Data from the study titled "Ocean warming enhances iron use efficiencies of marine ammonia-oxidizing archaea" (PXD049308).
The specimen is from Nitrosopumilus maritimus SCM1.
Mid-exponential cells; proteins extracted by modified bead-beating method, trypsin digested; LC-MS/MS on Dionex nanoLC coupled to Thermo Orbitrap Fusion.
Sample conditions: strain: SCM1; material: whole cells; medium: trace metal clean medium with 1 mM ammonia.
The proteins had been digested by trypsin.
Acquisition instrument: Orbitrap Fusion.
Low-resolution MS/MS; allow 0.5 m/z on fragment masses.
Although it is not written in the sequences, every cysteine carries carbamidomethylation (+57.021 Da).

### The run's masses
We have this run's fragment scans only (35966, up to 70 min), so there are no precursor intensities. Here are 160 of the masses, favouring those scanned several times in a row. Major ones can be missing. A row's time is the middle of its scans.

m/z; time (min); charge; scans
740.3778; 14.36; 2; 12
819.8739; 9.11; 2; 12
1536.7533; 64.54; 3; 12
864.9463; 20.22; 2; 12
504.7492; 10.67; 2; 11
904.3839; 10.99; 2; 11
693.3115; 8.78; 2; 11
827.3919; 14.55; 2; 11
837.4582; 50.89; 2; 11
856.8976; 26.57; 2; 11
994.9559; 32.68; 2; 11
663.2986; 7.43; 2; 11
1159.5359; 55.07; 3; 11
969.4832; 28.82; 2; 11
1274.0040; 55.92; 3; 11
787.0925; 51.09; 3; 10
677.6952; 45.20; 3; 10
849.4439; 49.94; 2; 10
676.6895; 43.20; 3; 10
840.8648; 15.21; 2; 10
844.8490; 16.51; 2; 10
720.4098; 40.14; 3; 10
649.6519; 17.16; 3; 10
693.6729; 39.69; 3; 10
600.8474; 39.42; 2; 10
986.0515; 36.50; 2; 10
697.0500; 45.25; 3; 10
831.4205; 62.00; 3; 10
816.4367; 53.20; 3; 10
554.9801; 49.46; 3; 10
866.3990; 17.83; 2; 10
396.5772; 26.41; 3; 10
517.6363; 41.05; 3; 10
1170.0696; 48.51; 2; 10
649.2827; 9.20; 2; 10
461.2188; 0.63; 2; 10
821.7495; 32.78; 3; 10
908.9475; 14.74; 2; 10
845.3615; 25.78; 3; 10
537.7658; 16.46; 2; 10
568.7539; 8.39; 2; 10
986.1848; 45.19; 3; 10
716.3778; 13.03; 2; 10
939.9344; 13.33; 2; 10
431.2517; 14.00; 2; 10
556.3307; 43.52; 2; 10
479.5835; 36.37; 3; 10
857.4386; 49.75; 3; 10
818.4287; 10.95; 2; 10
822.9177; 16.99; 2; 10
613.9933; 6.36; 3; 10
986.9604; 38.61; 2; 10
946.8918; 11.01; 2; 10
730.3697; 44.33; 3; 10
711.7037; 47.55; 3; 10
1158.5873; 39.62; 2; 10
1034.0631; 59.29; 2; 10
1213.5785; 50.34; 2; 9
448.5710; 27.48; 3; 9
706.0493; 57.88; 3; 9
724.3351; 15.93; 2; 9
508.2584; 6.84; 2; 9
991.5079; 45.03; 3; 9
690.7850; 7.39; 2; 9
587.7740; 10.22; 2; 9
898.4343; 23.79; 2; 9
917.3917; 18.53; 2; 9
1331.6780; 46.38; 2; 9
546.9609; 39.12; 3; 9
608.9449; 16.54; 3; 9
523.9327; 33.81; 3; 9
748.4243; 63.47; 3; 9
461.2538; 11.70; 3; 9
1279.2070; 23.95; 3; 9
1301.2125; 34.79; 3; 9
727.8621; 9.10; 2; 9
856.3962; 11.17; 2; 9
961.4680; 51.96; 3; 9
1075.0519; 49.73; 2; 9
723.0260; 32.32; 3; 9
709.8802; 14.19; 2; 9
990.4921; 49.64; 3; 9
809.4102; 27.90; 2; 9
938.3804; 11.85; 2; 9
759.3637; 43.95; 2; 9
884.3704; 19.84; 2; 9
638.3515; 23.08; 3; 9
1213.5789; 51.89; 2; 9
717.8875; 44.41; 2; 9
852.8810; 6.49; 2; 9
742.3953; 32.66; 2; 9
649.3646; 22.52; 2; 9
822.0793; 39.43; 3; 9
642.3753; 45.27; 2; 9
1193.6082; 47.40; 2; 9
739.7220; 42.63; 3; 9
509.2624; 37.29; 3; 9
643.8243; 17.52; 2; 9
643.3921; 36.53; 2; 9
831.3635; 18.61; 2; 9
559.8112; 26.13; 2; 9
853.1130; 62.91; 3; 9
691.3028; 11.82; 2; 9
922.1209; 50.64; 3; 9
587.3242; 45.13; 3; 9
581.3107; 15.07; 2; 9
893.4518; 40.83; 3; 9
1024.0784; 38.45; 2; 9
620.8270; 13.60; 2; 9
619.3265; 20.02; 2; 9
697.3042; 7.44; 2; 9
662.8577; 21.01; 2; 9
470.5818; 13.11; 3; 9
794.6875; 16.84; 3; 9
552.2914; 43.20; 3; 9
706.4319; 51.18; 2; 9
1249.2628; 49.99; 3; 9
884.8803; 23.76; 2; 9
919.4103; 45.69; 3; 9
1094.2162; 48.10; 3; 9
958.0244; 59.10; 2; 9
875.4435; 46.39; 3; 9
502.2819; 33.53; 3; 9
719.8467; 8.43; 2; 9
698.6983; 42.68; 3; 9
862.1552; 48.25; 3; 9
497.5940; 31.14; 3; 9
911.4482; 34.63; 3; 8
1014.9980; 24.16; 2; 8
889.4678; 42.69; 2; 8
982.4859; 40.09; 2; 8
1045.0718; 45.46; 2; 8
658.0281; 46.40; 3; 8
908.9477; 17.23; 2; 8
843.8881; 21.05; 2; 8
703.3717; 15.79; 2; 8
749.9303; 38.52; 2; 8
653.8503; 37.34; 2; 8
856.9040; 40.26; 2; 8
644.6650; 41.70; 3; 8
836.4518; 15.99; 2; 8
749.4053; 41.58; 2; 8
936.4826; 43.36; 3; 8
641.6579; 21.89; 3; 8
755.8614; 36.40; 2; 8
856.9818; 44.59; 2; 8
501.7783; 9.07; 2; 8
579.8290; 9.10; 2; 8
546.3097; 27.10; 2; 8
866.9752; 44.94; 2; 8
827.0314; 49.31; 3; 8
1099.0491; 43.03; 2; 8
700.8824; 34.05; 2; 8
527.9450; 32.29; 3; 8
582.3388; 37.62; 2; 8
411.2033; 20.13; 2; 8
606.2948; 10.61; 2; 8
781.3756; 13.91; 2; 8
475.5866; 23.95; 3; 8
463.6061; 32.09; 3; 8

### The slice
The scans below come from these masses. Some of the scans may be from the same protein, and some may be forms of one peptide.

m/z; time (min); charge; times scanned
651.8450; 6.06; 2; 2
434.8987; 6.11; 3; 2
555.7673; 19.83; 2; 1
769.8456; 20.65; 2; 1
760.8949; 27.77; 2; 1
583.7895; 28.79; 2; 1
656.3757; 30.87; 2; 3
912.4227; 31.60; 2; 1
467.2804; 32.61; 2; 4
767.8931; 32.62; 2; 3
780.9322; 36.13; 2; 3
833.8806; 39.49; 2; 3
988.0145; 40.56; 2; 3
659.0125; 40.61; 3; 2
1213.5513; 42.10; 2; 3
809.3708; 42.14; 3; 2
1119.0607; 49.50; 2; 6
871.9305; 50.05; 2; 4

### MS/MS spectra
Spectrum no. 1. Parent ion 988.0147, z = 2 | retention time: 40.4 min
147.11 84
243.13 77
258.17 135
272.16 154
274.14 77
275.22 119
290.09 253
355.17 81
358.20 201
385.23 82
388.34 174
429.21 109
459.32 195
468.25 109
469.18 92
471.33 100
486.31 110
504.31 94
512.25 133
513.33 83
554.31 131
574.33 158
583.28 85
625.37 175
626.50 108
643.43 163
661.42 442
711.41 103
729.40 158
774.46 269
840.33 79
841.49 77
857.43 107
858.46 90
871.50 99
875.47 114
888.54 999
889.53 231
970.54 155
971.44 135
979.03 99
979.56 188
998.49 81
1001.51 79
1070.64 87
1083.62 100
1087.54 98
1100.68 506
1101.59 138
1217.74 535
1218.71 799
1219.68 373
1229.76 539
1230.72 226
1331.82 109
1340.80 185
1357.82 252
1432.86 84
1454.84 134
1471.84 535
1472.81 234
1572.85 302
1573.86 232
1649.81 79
Assignments:
m/z 888.54: y8
m/z 1229.76: y11
m/z 1471.84: y13
m/z 1100.68: y10
m/z 661.42: y6
m/z 1572.85: y14
m/z 774.46: y7
m/z 290.09: b3
m/z 1357.82: y12
m/z 1472.81: y13 isotope
m/z 1573.86: y14 isotope
m/z 889.53: y8 isotope
m/z 1230.72: y11 isotope
m/z 459.32: y4
m/z 1340.80: y12-NH3
m/z 388.34: y3
m/z 643.43: y6-H2O
m/z 729.40: b7-NH3
m/z 574.33: y5
m/z 970.54: b9-H2O or y9-NH3
m/z 272.16: b3-H2O
m/z 1101.59: y10 isotope
m/z 258.17: y2-NH3
m/z 1454.84: y13-NH3
m/z 275.22: y2
m/z 875.47: b8
m/z 486.31: b5-H2O
m/z 857.43: b8-H2O
m/z 1083.62: y10-NH3
m/z 871.50: y8-NH3
m/z 979.03: precursor-H2O 2+
m/z 1087.54: b10
m/z 504.31: b5
m/z 1070.64: b10-NH3
m/z 147.11: y1
m/z 385.23: b4-H2O
Rank 1: MGTLTNQELVNLSDALQK
Estimated confidence: very strong, 99%

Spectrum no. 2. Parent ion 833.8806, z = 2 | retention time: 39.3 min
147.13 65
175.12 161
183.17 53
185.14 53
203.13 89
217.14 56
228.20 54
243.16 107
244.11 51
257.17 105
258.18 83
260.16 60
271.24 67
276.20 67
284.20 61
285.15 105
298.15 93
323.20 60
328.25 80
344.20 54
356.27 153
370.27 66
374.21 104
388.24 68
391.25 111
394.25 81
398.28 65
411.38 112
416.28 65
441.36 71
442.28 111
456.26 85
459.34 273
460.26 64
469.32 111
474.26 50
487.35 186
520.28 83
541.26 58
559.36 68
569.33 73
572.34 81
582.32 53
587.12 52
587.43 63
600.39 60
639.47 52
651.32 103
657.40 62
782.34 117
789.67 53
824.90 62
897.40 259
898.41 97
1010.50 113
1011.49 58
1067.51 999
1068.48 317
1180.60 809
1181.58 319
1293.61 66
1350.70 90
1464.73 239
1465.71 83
Assignments:
m/z 1067.51: y9
m/z 1180.60: y10
m/z 1181.58: y10 isotope
m/z 1068.48: y9 isotope
m/z 459.34: a6
m/z 897.40: y7
m/z 1464.73: y14
m/z 487.35: b6
m/z 175.12: a2
m/z 356.27: b5-H2O
m/z 782.34: y6
m/z 1010.50: y8
m/z 469.32: b6-H2O
m/z 391.25: y3
m/z 243.16: b3-NH3
m/z 374.21: b5
m/z 651.32: y5
m/z 898.41: y7 isotope
m/z 1350.70: y12
m/z 203.13: b2
m/z 520.28: y4
m/z 1465.71: y14 isotope
m/z 572.34: a7
m/z 276.20: y2
m/z 1293.61: y11
m/z 147.13: y1
m/z 657.40: b8
m/z 824.90: precursor-H2O 2+
m/z 600.39: b7
m/z 260.16: b3
m/z 1011.49: y8 isotope
m/z 185.14: b2-H2O
m/z 582.32: b7-H2O
m/z 639.47: b8-H2O
Rank 1: AMGGGILGIDMMEDEK
Estimated confidence: very strong, 99%

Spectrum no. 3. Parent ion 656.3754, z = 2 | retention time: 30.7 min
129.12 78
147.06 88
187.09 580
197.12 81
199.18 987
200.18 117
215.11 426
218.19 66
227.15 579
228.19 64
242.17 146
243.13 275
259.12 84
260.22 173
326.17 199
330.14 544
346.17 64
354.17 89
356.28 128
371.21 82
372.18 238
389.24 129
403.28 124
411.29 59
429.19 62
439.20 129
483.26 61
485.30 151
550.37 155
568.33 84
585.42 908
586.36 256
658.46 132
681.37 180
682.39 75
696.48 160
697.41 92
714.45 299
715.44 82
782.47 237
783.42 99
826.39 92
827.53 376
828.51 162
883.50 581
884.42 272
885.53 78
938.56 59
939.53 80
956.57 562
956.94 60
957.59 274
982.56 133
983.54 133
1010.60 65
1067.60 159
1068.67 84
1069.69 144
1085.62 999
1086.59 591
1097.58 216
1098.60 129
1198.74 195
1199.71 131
Assignments:
m/z 1085.62: y9
m/z 199.18: a2
m/z 585.42: y5
m/z 1086.59: y9 isotope
m/z 227.15: b2
m/z 956.57: y8
m/z 827.53: y7
m/z 714.45: y6
m/z 586.36: y5 isotope
m/z 372.18: y3-NH3
m/z 1198.74: y10
m/z 260.22: y2
m/z 828.51: y7 isotope
m/z 696.48: y6-H2O
m/z 1067.60: y9-H2O
m/z 485.30: b4
m/z 242.17: y2-H2O
m/z 1199.71: y10 isotope
m/z 389.24: y3
m/z 356.28: b3
m/z 147.06: y1
m/z 1068.67: y9-H2O isotope
m/z 568.33: y5-NH3
m/z 715.44: y6 isotope
m/z 371.21: y3-H2O
m/z 939.53: y8-NH3
m/z 129.12: y1-H2O
m/z 938.56: y8-H2O
Rank 1: ILEELEPVEIK
Estimated confidence: very strong, 99%

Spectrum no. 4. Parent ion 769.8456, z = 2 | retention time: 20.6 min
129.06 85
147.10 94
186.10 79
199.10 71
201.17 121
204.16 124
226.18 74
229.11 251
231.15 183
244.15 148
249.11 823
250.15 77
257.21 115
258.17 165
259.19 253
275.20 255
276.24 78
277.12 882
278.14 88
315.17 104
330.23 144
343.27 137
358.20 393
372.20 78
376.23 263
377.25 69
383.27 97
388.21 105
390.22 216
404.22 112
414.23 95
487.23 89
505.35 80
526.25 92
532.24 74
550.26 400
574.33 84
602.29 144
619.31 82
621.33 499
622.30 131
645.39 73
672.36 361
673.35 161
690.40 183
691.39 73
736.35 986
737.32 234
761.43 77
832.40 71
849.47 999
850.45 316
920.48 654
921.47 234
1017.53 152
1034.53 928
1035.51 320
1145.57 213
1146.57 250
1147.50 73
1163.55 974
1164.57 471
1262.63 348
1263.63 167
Assignments:
m/z 849.47: y7
m/z 736.35: y6
m/z 1163.55: y10
m/z 1034.53: y9
m/z 277.12: b2
m/z 249.11: a2
m/z 920.48: y8
m/z 621.33: y5
m/z 1164.57: y10 isotope
m/z 550.26: y4
m/z 358.20: b3-H2O
m/z 672.36: b6-H2O
m/z 1262.63: y11
m/z 1035.51: y9 isotope
m/z 850.45: y7 isotope
m/z 376.23: b3
m/z 275.20: y2
m/z 259.19: b2-H2O
m/z 1146.57: y10-NH3
m/z 921.47: y8 isotope
m/z 737.32: y6 isotope
m/z 390.22: y3
m/z 1145.57: y10-H2O
m/z 690.40: b6
m/z 1263.63: y11 isotope
m/z 258.17: y2-NH3
m/z 1017.53: y9-NH3
m/z 602.29: b5-NH3
m/z 622.30: y5 isotope
m/z 257.21: y2-H2O
m/z 147.10: y1
m/z 487.23: b4-H2O
m/z 129.06: y1-H2O
m/z 619.31: b5
m/z 505.35: b4
m/z 372.20: y3-H2O
m/z 532.24: y4-H2O
m/z 1147.50: y10-NH3 isotope
m/z 691.39: b6 isotope
m/z 832.40: y7-NH3
m/z 377.25: b3 isotope
Rank 1: EFVENALDACDQK
Estimated confidence: very strong, 99%

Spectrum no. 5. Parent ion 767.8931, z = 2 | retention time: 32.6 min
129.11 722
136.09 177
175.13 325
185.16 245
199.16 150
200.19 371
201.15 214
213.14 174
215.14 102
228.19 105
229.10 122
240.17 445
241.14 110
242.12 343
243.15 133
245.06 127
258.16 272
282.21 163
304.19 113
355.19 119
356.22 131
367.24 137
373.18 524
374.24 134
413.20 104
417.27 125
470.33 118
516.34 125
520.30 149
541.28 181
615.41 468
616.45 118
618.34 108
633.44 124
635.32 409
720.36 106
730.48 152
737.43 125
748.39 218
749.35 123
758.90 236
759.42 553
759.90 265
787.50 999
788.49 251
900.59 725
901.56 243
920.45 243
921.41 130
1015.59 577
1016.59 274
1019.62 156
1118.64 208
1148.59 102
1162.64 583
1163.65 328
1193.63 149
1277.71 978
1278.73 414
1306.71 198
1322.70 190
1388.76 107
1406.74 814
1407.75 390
Assignments:
m/z 787.50: y7
m/z 1277.71: y11
m/z 1406.74: y12
m/z 900.59: y8
m/z 1162.64: y10
m/z 1015.59: y9
m/z 373.18: b3
m/z 615.41: y5
m/z 240.17: b2-H2O
m/z 1278.73: y11 isotope
m/z 635.32: b5
m/z 1407.75: y12 isotope
m/z 1163.65: y10 isotope
m/z 175.13: y1
m/z 1016.59: y9 isotope
m/z 258.16: b2
m/z 788.49: y7 isotope
m/z 901.56: y8 isotope
m/z 920.45: b8
m/z 758.90: precursor-H2O 2+
m/z 748.39: b6
m/z 1118.64: b10
m/z 1019.62: b9
m/z 730.48: y6
m/z 520.30: b4
m/z 374.24: b3 isotope
m/z 356.22: b3-NH3
m/z 921.41: b8 isotope
m/z 417.27: y3
m/z 516.34: y4
m/z 749.35: b6 isotope
m/z 355.19: b3-H2O
m/z 616.45: y5 isotope
m/z 304.19: y2
m/z 618.34: b5-NH3
m/z 1388.76: y12-H2O
m/z 720.36: a6
Rank 1: KEDFDLGDVVLER
Estimated confidence: very strong, 99%

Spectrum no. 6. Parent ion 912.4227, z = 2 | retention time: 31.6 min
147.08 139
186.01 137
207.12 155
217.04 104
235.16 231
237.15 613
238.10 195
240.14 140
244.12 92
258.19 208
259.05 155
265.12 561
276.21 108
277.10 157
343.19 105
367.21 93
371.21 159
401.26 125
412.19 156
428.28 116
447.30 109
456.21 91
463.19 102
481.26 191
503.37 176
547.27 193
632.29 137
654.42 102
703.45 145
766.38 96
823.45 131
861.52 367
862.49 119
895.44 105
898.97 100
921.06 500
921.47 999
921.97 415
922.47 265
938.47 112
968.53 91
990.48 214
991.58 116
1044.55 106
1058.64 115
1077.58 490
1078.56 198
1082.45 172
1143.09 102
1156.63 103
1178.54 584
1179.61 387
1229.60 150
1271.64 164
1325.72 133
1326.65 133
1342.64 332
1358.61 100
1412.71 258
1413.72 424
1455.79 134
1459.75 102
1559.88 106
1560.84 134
Assignments:
m/z 237.15: a2
m/z 1178.54: y11
m/z 265.12: b2
m/z 1077.58: y10
m/z 1179.61: y11 isotope
m/z 861.52: y8
m/z 1412.71: y13
m/z 990.48: y9
m/z 258.19: y2-H2O
m/z 1078.56: y10 isotope
m/z 481.26: b4-H2O
m/z 503.37: y4
m/z 371.21: y3-H2O
m/z 412.19: b3
m/z 703.45: y6
m/z 147.08: y1
m/z 632.29: y5
m/z 1325.72: y12
m/z 1326.65: y12 isotope
m/z 862.49: y8 isotope
m/z 991.58: y9 isotope
m/z 276.21: y2
m/z 1559.88: y14
Rank 1: TYFSFTSESAAENLEK
Estimated confidence: very strong, 99%

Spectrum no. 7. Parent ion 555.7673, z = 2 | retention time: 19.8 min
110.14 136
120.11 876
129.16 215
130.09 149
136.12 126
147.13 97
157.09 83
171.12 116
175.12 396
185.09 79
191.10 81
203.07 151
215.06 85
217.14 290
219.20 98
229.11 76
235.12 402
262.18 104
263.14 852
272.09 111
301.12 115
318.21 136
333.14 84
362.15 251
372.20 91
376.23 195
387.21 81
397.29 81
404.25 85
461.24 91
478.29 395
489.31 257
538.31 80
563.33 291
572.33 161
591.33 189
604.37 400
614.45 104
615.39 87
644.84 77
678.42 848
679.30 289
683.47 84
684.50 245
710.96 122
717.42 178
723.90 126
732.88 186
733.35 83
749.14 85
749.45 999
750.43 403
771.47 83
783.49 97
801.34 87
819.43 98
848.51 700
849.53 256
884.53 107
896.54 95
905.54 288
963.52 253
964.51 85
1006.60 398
Assignments:
m/z 749.45: y7
m/z 263.14: b2
m/z 678.42: y6
m/z 848.51: y8
m/z 750.43: y7 isotope
m/z 235.12: a2
m/z 478.29: y4
m/z 679.30: y6 isotope
m/z 849.53: y8 isotope
m/z 963.52: y9
m/z 362.15: b3
m/z 129.16: y1-H2O
m/z 591.33: y5
m/z 318.21: y3
m/z 147.13: y1
m/z 461.24: y4-NH3
Rank 1: FDVASICGNK
Estimated confidence: very strong, 99%

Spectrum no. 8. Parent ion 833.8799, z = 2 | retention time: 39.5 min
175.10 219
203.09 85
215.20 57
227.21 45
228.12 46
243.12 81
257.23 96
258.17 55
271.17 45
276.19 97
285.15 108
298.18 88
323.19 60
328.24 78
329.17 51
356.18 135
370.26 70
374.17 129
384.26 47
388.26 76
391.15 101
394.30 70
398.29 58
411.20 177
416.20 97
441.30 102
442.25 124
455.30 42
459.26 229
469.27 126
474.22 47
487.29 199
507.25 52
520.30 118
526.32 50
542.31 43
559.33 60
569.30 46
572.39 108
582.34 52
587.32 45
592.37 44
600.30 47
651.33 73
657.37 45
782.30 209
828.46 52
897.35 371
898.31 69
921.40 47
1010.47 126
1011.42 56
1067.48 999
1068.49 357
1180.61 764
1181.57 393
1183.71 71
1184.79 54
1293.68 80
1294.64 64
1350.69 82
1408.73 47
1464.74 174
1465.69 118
Same precursor as scan 2 and at about the same time. Recurring here: that scan's y6, y7, y8, y9, y10, y11, y12 and y14.
Assignments:
m/z 1067.48: y9
m/z 1180.61: y10
m/z 1181.57: y10 isotope
m/z 897.35: y7
m/z 1068.49: y9 isotope
m/z 459.26: a6
m/z 175.10: a2
m/z 782.30: y6
m/z 487.29: b6
m/z 1464.74: y14
m/z 356.18: b5-H2O
m/z 374.17: b5
m/z 469.27: b6-H2O
m/z 1010.47: y8
m/z 1465.69: y14 isotope
m/z 520.30: y4
m/z 572.39: a7
m/z 391.15: y3
m/z 276.19: y2
m/z 203.09: b2
m/z 1350.69: y12
m/z 243.12: b3-NH3
m/z 1293.68: y11
m/z 651.33: y5
m/z 898.31: y7 isotope
m/z 1294.64: y11 isotope
m/z 1011.42: y8 isotope
m/z 582.34: b7-H2O
m/z 600.30: b7
m/z 657.37: b8
Rank 1: AMGGGILGIDMMEDEK
Estimated confidence: very strong, 99%

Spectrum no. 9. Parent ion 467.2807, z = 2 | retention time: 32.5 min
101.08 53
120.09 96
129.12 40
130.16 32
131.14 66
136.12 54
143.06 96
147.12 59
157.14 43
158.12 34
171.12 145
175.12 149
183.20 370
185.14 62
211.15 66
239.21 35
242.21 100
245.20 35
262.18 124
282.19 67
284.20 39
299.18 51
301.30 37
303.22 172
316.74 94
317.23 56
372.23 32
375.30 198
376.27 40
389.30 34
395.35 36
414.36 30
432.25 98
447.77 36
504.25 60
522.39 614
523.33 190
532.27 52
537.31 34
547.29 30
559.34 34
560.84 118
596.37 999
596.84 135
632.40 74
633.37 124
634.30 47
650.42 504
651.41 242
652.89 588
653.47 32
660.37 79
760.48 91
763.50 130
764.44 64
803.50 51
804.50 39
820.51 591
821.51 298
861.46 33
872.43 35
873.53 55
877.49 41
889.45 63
Assignments:
m/z 522.39: y4
m/z 820.51: y7
m/z 650.42: y5
m/z 821.51: y7 isotope
m/z 651.41: y5 isotope
m/z 375.30: y3
m/z 523.33: y4 isotope
m/z 175.12: y1
m/z 171.12: b2
m/z 763.50: y6
m/z 262.18: y2
m/z 633.37: y5-NH3
m/z 143.06: a2
m/z 120.09: Imm-F
m/z 316.74: y5-H2O 2+
m/z 632.40: y5-H2O
m/z 764.44: y6 isotope
m/z 504.25: y4-H2O
m/z 803.50: y7-NH3
m/z 634.30: y5-NH3 isotope
m/z 157.14: y1-H2O
m/z 376.27: y3 isotope
m/z 284.20: b3
m/z 395.35: b4-NH3
m/z 245.20: y2-NH3
m/z 559.34: b5
Rank 1: LGLQFLSR
Estimated confidence: very strong, 99%

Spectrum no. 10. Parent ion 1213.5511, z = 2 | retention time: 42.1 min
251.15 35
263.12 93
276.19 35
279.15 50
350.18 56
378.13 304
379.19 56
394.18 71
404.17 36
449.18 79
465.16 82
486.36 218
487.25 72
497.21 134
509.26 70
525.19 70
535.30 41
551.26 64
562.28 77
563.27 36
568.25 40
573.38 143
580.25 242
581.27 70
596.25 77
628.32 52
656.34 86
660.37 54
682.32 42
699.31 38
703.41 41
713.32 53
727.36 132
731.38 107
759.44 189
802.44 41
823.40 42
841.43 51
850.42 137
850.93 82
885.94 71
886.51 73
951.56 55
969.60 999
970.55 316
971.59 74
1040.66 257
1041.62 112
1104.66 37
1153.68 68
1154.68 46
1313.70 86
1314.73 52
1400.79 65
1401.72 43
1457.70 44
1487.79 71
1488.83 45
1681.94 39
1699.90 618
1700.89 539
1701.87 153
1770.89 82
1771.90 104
Assignments:
m/z 969.60: y9
m/z 1699.90: y16
m/z 1700.89: y16 isotope
m/z 970.55: y9 isotope
m/z 378.13: b3
m/z 1040.66: y10
m/z 486.36: y4
m/z 759.44: y7
m/z 573.38: y5
m/z 850.42: y16 2+
m/z 497.21: a4
m/z 727.36: b6
m/z 1041.62: y10 isotope
m/z 1771.90: y17 isotope
m/z 263.12: b2
m/z 1313.70: y12
m/z 656.34: b5
m/z 1770.89: y17
m/z 487.25: y4 isotope
m/z 1487.79: y14
m/z 885.94: y17 2+
m/z 525.19: b4
m/z 1153.68: y11
m/z 1400.79: y13
m/z 350.18: a3
m/z 379.19: b3 isotope
m/z 1314.73: y12 isotope
m/z 628.32: a5
m/z 841.43: y16-H2O 2+
m/z 1154.68: y11 isotope
m/z 1488.83: y14 isotope
m/z 1457.70: b13
m/z 1401.72: y13 isotope
m/z 1681.94: y16-H2O
m/z 699.31: a6
m/z 276.19: y2
Rank 1: FDDFMAPDSSCLAPLGESPLEK
Estimated confidence: very strong, 99%

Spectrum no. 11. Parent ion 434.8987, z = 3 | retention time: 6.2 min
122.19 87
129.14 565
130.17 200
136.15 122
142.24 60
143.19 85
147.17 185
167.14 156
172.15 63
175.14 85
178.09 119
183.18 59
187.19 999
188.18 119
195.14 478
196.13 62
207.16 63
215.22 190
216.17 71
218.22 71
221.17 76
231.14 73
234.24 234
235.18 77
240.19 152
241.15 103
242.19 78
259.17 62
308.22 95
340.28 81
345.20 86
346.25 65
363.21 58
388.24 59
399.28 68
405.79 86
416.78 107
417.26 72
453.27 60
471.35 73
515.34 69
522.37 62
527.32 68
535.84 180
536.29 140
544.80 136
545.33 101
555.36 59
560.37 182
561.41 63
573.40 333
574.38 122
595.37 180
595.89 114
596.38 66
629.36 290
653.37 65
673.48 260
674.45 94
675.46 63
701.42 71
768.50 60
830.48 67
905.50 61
Assignments:
m/z 187.19: a2
m/z 129.14: y1-H2O
m/z 573.40: y5
m/z 234.24: y2
m/z 215.22: b2
m/z 147.17: y1
m/z 544.80: y9 2+
m/z 574.38: y5 isotope
m/z 345.20: y3-H2O
m/z 701.42: y6
m/z 830.48: y7
m/z 363.21: y3
Rank 1: TIEEEKPIESK
Estimated confidence: very strong, 99%

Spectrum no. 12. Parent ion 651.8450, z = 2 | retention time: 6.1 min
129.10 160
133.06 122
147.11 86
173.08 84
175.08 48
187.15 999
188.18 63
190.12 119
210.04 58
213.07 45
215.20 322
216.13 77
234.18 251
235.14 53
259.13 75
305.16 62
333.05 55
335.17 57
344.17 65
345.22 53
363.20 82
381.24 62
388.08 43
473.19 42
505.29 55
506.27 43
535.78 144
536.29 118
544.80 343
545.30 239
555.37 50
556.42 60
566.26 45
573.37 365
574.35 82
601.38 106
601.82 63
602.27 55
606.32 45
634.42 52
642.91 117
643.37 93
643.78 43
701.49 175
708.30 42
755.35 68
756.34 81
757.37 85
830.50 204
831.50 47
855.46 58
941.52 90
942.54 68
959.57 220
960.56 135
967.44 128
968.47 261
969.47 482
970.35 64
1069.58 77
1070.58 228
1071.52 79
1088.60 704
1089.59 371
The same neutral mass as scan 11, in a different charge state and at about the same time. Shared peaks include scan 11's b2, y1, y2, y3, y5, y6, y7 and y9 2+.
Assignments:
m/z 187.15: a2
m/z 1088.60: y9
m/z 1089.59: y9 isotope
m/z 573.37: y5
m/z 544.80: y9 2+
m/z 215.20: b2
m/z 234.18: y2
m/z 1070.58: y9-H2O
m/z 959.57: y8
m/z 830.50: y7
m/z 701.49: y6
m/z 129.10: y1-H2O
m/z 960.56: y8 isotope
m/z 642.91: precursor-H2O 2+
m/z 601.38: y10 2+
m/z 941.52: y8-H2O
m/z 147.11: y1
m/z 363.20: y3
m/z 574.35: y5 isotope
m/z 1069.58: b9
m/z 344.17: b3
m/z 556.42: y5-NH3
m/z 602.27: b5
m/z 555.37: y5-H2O
m/z 831.50: y7 isotope
m/z 473.19: b4
Rank 1: TIEEEKPIESK
Estimated confidence: very strong, 99%

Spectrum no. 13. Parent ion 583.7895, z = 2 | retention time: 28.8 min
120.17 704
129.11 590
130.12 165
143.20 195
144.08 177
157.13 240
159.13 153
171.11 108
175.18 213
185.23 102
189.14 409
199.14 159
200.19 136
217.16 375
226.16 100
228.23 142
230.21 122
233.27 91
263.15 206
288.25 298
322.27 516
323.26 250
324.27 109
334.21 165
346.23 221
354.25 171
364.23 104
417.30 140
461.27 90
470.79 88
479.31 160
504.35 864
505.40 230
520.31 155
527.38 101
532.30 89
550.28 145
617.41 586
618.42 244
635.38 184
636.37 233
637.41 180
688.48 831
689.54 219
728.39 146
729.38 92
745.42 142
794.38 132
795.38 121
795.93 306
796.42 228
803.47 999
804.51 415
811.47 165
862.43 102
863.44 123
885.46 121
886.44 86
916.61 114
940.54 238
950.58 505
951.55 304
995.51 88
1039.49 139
Assignments:
m/z 803.47: y7
m/z 504.35: y4
m/z 688.48: y6
m/z 120.17: Imm-F
m/z 617.41: y5
m/z 950.58: y8
m/z 804.51: y7 isotope
m/z 189.14: a2
m/z 217.16: b2
m/z 951.55: y8 isotope
m/z 288.25: y2
m/z 618.42: y5 isotope
m/z 157.13: y1-H2O
m/z 505.40: y4 isotope
m/z 346.23: b3-H2O
m/z 689.54: y6 isotope
m/z 175.18: y1
m/z 635.38: a6
m/z 479.31: b4
m/z 199.14: b2-H2O
m/z 550.28: b5
m/z 417.30: y3
m/z 364.23: b3
m/z 461.27: b4-H2O
m/z 532.30: b5-H2O
Rank 1: DTFDAISEIR
Estimated confidence: very strong, 99%

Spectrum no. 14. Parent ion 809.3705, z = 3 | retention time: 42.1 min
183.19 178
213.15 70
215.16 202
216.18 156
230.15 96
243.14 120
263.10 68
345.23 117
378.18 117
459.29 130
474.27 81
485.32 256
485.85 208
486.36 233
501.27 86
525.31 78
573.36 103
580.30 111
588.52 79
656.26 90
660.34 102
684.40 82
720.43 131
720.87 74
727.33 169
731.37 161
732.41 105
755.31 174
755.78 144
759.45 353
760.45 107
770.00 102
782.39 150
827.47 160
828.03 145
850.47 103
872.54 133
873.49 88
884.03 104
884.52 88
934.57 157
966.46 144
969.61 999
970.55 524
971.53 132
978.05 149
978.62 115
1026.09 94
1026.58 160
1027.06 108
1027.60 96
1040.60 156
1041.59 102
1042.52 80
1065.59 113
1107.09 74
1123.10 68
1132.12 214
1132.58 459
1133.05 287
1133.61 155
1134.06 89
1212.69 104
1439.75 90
The same neutral mass as scan 10, at another charge and at about the same time. The peaks in common include scan 10's b5, b6, y4, y5, y7, y9, y10 and y16 2+.
Assignments:
m/z 969.61: y9
m/z 970.55: y9 isotope
m/z 759.45: y7
m/z 485.32: y9 2+
m/z 486.36: y4
m/z 727.33: b6
m/z 1026.58: b9
m/z 1040.60: y10
m/z 872.54: y8
m/z 720.43: b13-H2O 2+
m/z 378.18: b3
m/z 760.45: y7 isotope
m/z 573.36: y5
m/z 850.47: y16 2+
m/z 1041.59: y10 isotope
m/z 656.26: b5
m/z 873.49: y8 isotope
m/z 684.40: y6-H2O
m/z 525.31: b4
m/z 263.10: b2
Rank 1: FDDFMAPDSSCLAPLGESPLEK
Estimated confidence: very strong, 99%

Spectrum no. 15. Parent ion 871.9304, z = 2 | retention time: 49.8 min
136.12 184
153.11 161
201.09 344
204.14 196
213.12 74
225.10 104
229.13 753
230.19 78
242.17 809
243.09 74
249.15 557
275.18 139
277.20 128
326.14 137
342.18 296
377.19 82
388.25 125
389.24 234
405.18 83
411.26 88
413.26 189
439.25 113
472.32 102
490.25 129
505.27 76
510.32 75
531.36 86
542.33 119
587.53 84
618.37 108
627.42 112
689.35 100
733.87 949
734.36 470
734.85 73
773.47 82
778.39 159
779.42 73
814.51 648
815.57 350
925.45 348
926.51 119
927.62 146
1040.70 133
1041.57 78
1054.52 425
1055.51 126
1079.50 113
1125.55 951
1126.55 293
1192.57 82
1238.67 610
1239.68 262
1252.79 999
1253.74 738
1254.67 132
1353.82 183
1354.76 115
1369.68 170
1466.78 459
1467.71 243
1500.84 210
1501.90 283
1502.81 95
Assignments:
m/z 1125.55: y10
m/z 733.87: y13 2+
m/z 1238.67: y11
m/z 249.15: a2
m/z 1466.78: y13
m/z 1054.52: y9
m/z 925.45: y8
m/z 1126.55: y10 isotope
m/z 1239.68: y11 isotope
m/z 1467.71: y13 isotope
m/z 204.14: y2
m/z 1369.68: y12
m/z 778.39: y7
m/z 275.18: y3
m/z 277.20: b2
m/z 1055.51: y9 isotope
m/z 388.25: y4
m/z 926.51: y8 isotope
m/z 618.37: b5 or y6
m/z 689.35: b6
m/z 505.27: b4
m/z 779.42: y7 isotope
Rank 1: YIPMIAEFCTELAGK
Estimated confidence: very strong, 99%

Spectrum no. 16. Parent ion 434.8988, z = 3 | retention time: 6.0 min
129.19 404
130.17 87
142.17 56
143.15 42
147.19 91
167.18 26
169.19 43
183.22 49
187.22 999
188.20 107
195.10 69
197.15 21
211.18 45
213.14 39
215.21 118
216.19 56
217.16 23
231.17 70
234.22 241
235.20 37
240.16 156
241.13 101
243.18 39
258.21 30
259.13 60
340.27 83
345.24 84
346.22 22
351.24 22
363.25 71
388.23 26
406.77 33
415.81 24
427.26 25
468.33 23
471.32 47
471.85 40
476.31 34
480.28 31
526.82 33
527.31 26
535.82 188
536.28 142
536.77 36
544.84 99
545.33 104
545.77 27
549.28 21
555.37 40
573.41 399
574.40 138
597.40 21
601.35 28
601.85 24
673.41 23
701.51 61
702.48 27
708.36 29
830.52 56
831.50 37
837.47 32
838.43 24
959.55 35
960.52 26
Same precursor as scan 11 and at about the same time. Shared peaks include scan 11's b2, y1, y2, y3, y5, y6, y7 and y9 2+.
Assignments:
m/z 187.22: a2
m/z 129.19: y1-H2O
m/z 573.41: y5
m/z 234.22: y2
m/z 574.40: y5 isotope
m/z 215.21: b2
m/z 544.84: y9 2+
m/z 147.19: y1
m/z 345.24: y3-H2O
m/z 363.25: y3
m/z 701.51: y6
m/z 830.52: y7
m/z 555.37: y5-H2O
m/z 831.50: y7 isotope
m/z 959.55: y8
m/z 476.31: y4
m/z 480.28: y8 2+
m/z 601.35: y10 2+
m/z 702.48: y6 isotope
m/z 960.52: y8 isotope
m/z 415.81: y7 2+
m/z 351.24: y6 2+
m/z 197.15: b2-H2O
Rank 1: TIEEEKPIESK
Estimated confidence: very strong, 99%

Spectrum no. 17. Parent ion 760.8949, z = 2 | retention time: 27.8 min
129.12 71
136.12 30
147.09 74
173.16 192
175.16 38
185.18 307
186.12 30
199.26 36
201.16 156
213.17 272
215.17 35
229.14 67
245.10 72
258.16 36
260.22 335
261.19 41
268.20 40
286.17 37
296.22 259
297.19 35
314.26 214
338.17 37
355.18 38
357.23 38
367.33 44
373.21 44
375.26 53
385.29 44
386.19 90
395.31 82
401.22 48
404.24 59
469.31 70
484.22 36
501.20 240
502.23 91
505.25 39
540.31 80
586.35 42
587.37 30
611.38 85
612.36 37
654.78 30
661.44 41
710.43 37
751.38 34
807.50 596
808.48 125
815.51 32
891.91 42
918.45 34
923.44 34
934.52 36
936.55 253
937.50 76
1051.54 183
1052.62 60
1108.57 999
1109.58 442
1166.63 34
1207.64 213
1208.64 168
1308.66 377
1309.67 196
Assignments:
m/z 1108.57: y10
m/z 807.50: y7
m/z 1109.58: y10 isotope
m/z 1308.66: y12
m/z 185.18: a2
m/z 213.17: b2
m/z 296.22: b3-H2O
m/z 936.55: y8
m/z 314.26: b3
m/z 1207.64: y11
m/z 1309.67: y12 isotope
m/z 1051.54: y9
m/z 1208.64: y11 isotope
m/z 808.48: y7 isotope
m/z 611.38: y5
m/z 395.31: b4-H2O
m/z 540.31: y4
m/z 937.50: y8 isotope
m/z 469.31: y3
m/z 1052.62: b11
m/z 404.24: y7 2+
m/z 385.29: a4
m/z 175.16: y1
m/z 286.17: a3
m/z 710.43: y6
m/z 612.36: y5 isotope
m/z 338.17: y2
m/z 1166.63: b12-NH3
m/z 918.45: y8-H2O
m/z 136.12: Imm-Y
m/z 654.78: y12 2+
Rank 1: VITVGDEPVAAMYR
Estimated confidence: very strong, 99%

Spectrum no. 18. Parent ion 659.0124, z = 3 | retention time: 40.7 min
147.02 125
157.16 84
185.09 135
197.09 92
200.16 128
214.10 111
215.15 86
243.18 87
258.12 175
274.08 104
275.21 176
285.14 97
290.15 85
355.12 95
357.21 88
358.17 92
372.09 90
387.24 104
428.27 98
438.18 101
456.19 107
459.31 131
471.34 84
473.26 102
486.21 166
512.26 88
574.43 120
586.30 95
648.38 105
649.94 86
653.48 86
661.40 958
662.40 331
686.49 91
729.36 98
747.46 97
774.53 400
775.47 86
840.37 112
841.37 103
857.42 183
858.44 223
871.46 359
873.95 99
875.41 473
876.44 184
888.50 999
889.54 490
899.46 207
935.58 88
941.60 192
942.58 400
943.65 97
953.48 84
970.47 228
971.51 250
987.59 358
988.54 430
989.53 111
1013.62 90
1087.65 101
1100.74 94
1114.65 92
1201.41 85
Same neutral mass as scan 1, at another charge and at about the same time. Recurring here: scan 1's y1, y2, y4, y5, y6, y7, y8 and y10.
Assignments:
m/z 888.50: y8
m/z 661.40: y6
m/z 889.54: y8 isotope
m/z 875.41: b8
m/z 988.54: b9
m/z 774.53: y7
m/z 871.46: y8-NH3
m/z 987.59: y9
m/z 662.40: y6 isotope
m/z 970.47: b9-H2O or y9-NH3
m/z 858.44: b8-NH3
m/z 876.44: b8 isotope
m/z 857.42: b8-H2O
m/z 275.21: y2
m/z 459.31: y4
m/z 147.02: y1
m/z 574.43: y5
m/z 989.53: b9 isotope
m/z 1087.65: b10
m/z 729.36: b7-NH3
m/z 1100.74: y10
m/z 775.47: y7 isotope
m/z 290.15: b3
Rank 1: MGTLTNQELVNLSDALQK
Estimated confidence: very strong, 99%

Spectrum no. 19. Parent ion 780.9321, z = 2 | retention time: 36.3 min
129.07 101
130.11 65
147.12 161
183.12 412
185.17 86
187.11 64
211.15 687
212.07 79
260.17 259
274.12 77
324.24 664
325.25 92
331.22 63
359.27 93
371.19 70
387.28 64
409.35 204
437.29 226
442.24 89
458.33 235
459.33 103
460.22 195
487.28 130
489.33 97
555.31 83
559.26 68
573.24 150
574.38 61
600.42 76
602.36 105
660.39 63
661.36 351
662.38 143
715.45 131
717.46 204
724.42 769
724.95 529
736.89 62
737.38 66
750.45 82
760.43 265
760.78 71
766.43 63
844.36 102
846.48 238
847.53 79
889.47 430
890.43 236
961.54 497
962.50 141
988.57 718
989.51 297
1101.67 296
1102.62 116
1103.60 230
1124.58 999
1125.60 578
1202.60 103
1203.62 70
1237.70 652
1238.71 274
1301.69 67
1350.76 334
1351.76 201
Assignments:
m/z 1124.58: y10
m/z 724.42: y13 2+
m/z 988.57: b9
m/z 211.15: b2
m/z 324.24: b3
m/z 1237.70: y11
m/z 1125.60: y10 isotope
m/z 961.54: y9
m/z 183.12: a2
m/z 1350.76: y12
m/z 989.51: b9 isotope
m/z 1238.71: y11 isotope
m/z 260.17: y2
m/z 846.48: y8
m/z 458.33: y4
m/z 1103.60: b10
m/z 437.29: b4
m/z 717.46: y7
m/z 409.35: a4
m/z 1351.76: y12 isotope
m/z 147.12: y1
m/z 962.50: y9 isotope
m/z 715.45: b6
m/z 1202.60: b11
m/z 844.36: b7
m/z 129.07: y1-H2O
m/z 359.27: y3
m/z 555.31: y5-H2O
m/z 847.53: y8 isotope
m/z 600.42: b5
m/z 1203.62: b11 isotope
m/z 1301.69: b12
m/z 660.39: y6
Rank 1: IPLLYDEGSDVVLK
Estimated confidence: very strong, 99%

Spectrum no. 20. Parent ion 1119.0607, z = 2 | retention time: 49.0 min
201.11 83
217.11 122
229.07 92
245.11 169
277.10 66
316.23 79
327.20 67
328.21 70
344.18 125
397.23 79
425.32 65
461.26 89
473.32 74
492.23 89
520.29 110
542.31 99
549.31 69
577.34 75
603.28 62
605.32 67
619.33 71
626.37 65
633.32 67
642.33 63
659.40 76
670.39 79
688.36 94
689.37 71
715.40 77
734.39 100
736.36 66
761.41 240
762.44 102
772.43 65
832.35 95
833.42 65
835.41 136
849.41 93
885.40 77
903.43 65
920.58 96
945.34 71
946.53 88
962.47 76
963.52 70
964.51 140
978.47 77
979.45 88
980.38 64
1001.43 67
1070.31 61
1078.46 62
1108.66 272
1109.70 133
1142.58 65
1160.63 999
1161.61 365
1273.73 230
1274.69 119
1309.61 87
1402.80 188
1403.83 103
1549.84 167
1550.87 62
Assignments:
m/z 1160.63: y10
m/z 1161.61: y10 isotope
m/z 1273.73: y11
m/z 1402.80: y12
m/z 245.11: b2
m/z 1549.84: y13
m/z 964.51: b8
m/z 835.41: b7
m/z 344.18: b3
m/z 217.11: a2
m/z 1274.69: y11 isotope
m/z 520.29: y4
m/z 1403.83: y12 isotope
m/z 734.39: y6
m/z 542.31: b5-H2O
m/z 832.35: y7-NH3
m/z 688.36: b6
m/z 849.41: y7
m/z 946.53: b8-H2O
m/z 670.39: b6-H2O
m/z 316.23: a3
m/z 962.47: y8
m/z 473.32: b4
m/z 619.33: y5
m/z 327.20: b3-NH3
m/z 833.42: y7-NH3 isotope
m/z 1142.58: y10-H2O
m/z 1550.87: y13 isotope
Rank 1: MIVESQFEIPTIDDVMIEK
Estimated confidence: very strong, 99%

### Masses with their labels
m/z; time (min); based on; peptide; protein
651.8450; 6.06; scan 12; TIEEEKPIESK; top6B
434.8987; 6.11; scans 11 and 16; TIEEEKPIESK; top6B
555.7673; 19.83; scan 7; FDVASICGNK; Lysine biosynthesis enzyme LysX (A9A1K5)
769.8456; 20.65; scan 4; EFVENALDACDQK; top6B
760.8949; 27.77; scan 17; VITVGDEPVAAMYR; Lysine biosynthesis enzyme LysX (A9A1K5)
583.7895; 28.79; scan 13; DTFDAISEIR; Lysine biosynthesis enzyme LysX (A9A1K5)
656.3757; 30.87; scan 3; ILEELEPVEIK; top6B
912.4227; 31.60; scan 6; TYFSFTSESAAENLEK; Lysine biosynthesis enzyme LysX (A9A1K5)
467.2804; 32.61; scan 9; LGLQFLSR; top6B
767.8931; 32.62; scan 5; KEDFDLGDVVLER; Lysine biosynthesis enzyme LysX (A9A1K5)
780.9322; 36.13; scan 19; IPLLYDEGSDVVLK; top6B
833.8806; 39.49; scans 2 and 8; AMGGGILGIDMMEDEK; Lysine biosynthesis enzyme LysX (A9A1K5)
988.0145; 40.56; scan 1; MGTLTNQELVNLSDALQK; top6B
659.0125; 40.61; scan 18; MGTLTNQELVNLSDALQK; top6B
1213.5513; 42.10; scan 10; FDDFMAPDSSCLAPLGESPLEK; top6B
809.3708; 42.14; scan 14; FDDFMAPDSSCLAPLGESPLEK; top6B
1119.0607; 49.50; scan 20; MIVESQFEIPTIDDVMIEK; top6B
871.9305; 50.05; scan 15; YIPMIAEFCTELAGK; top6B

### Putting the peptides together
- Scans 1, 3, 4, 9, 10, 11, 12, 14, 15, 16, 18, 19 and 20: 9 peptides of Type 2 DNA topoisomerase 6 subunit B (top6B, A9A3P2). These scans cover residues 39-51, 245-263, 392-431, 483-496, 547-554, 579-593, 602-612 and 616-626 of its 626 residues.
- Scans 2, 5, 6, 7, 8, 13 and 17: 6 peptides of Lysine biosynthesis enzyme LysX (Nmar_1288, A9A1K5). These scans cover residues 45-57, 82-91, 108-123, 148-157, 183-196 and 231-246 of its 285 residues.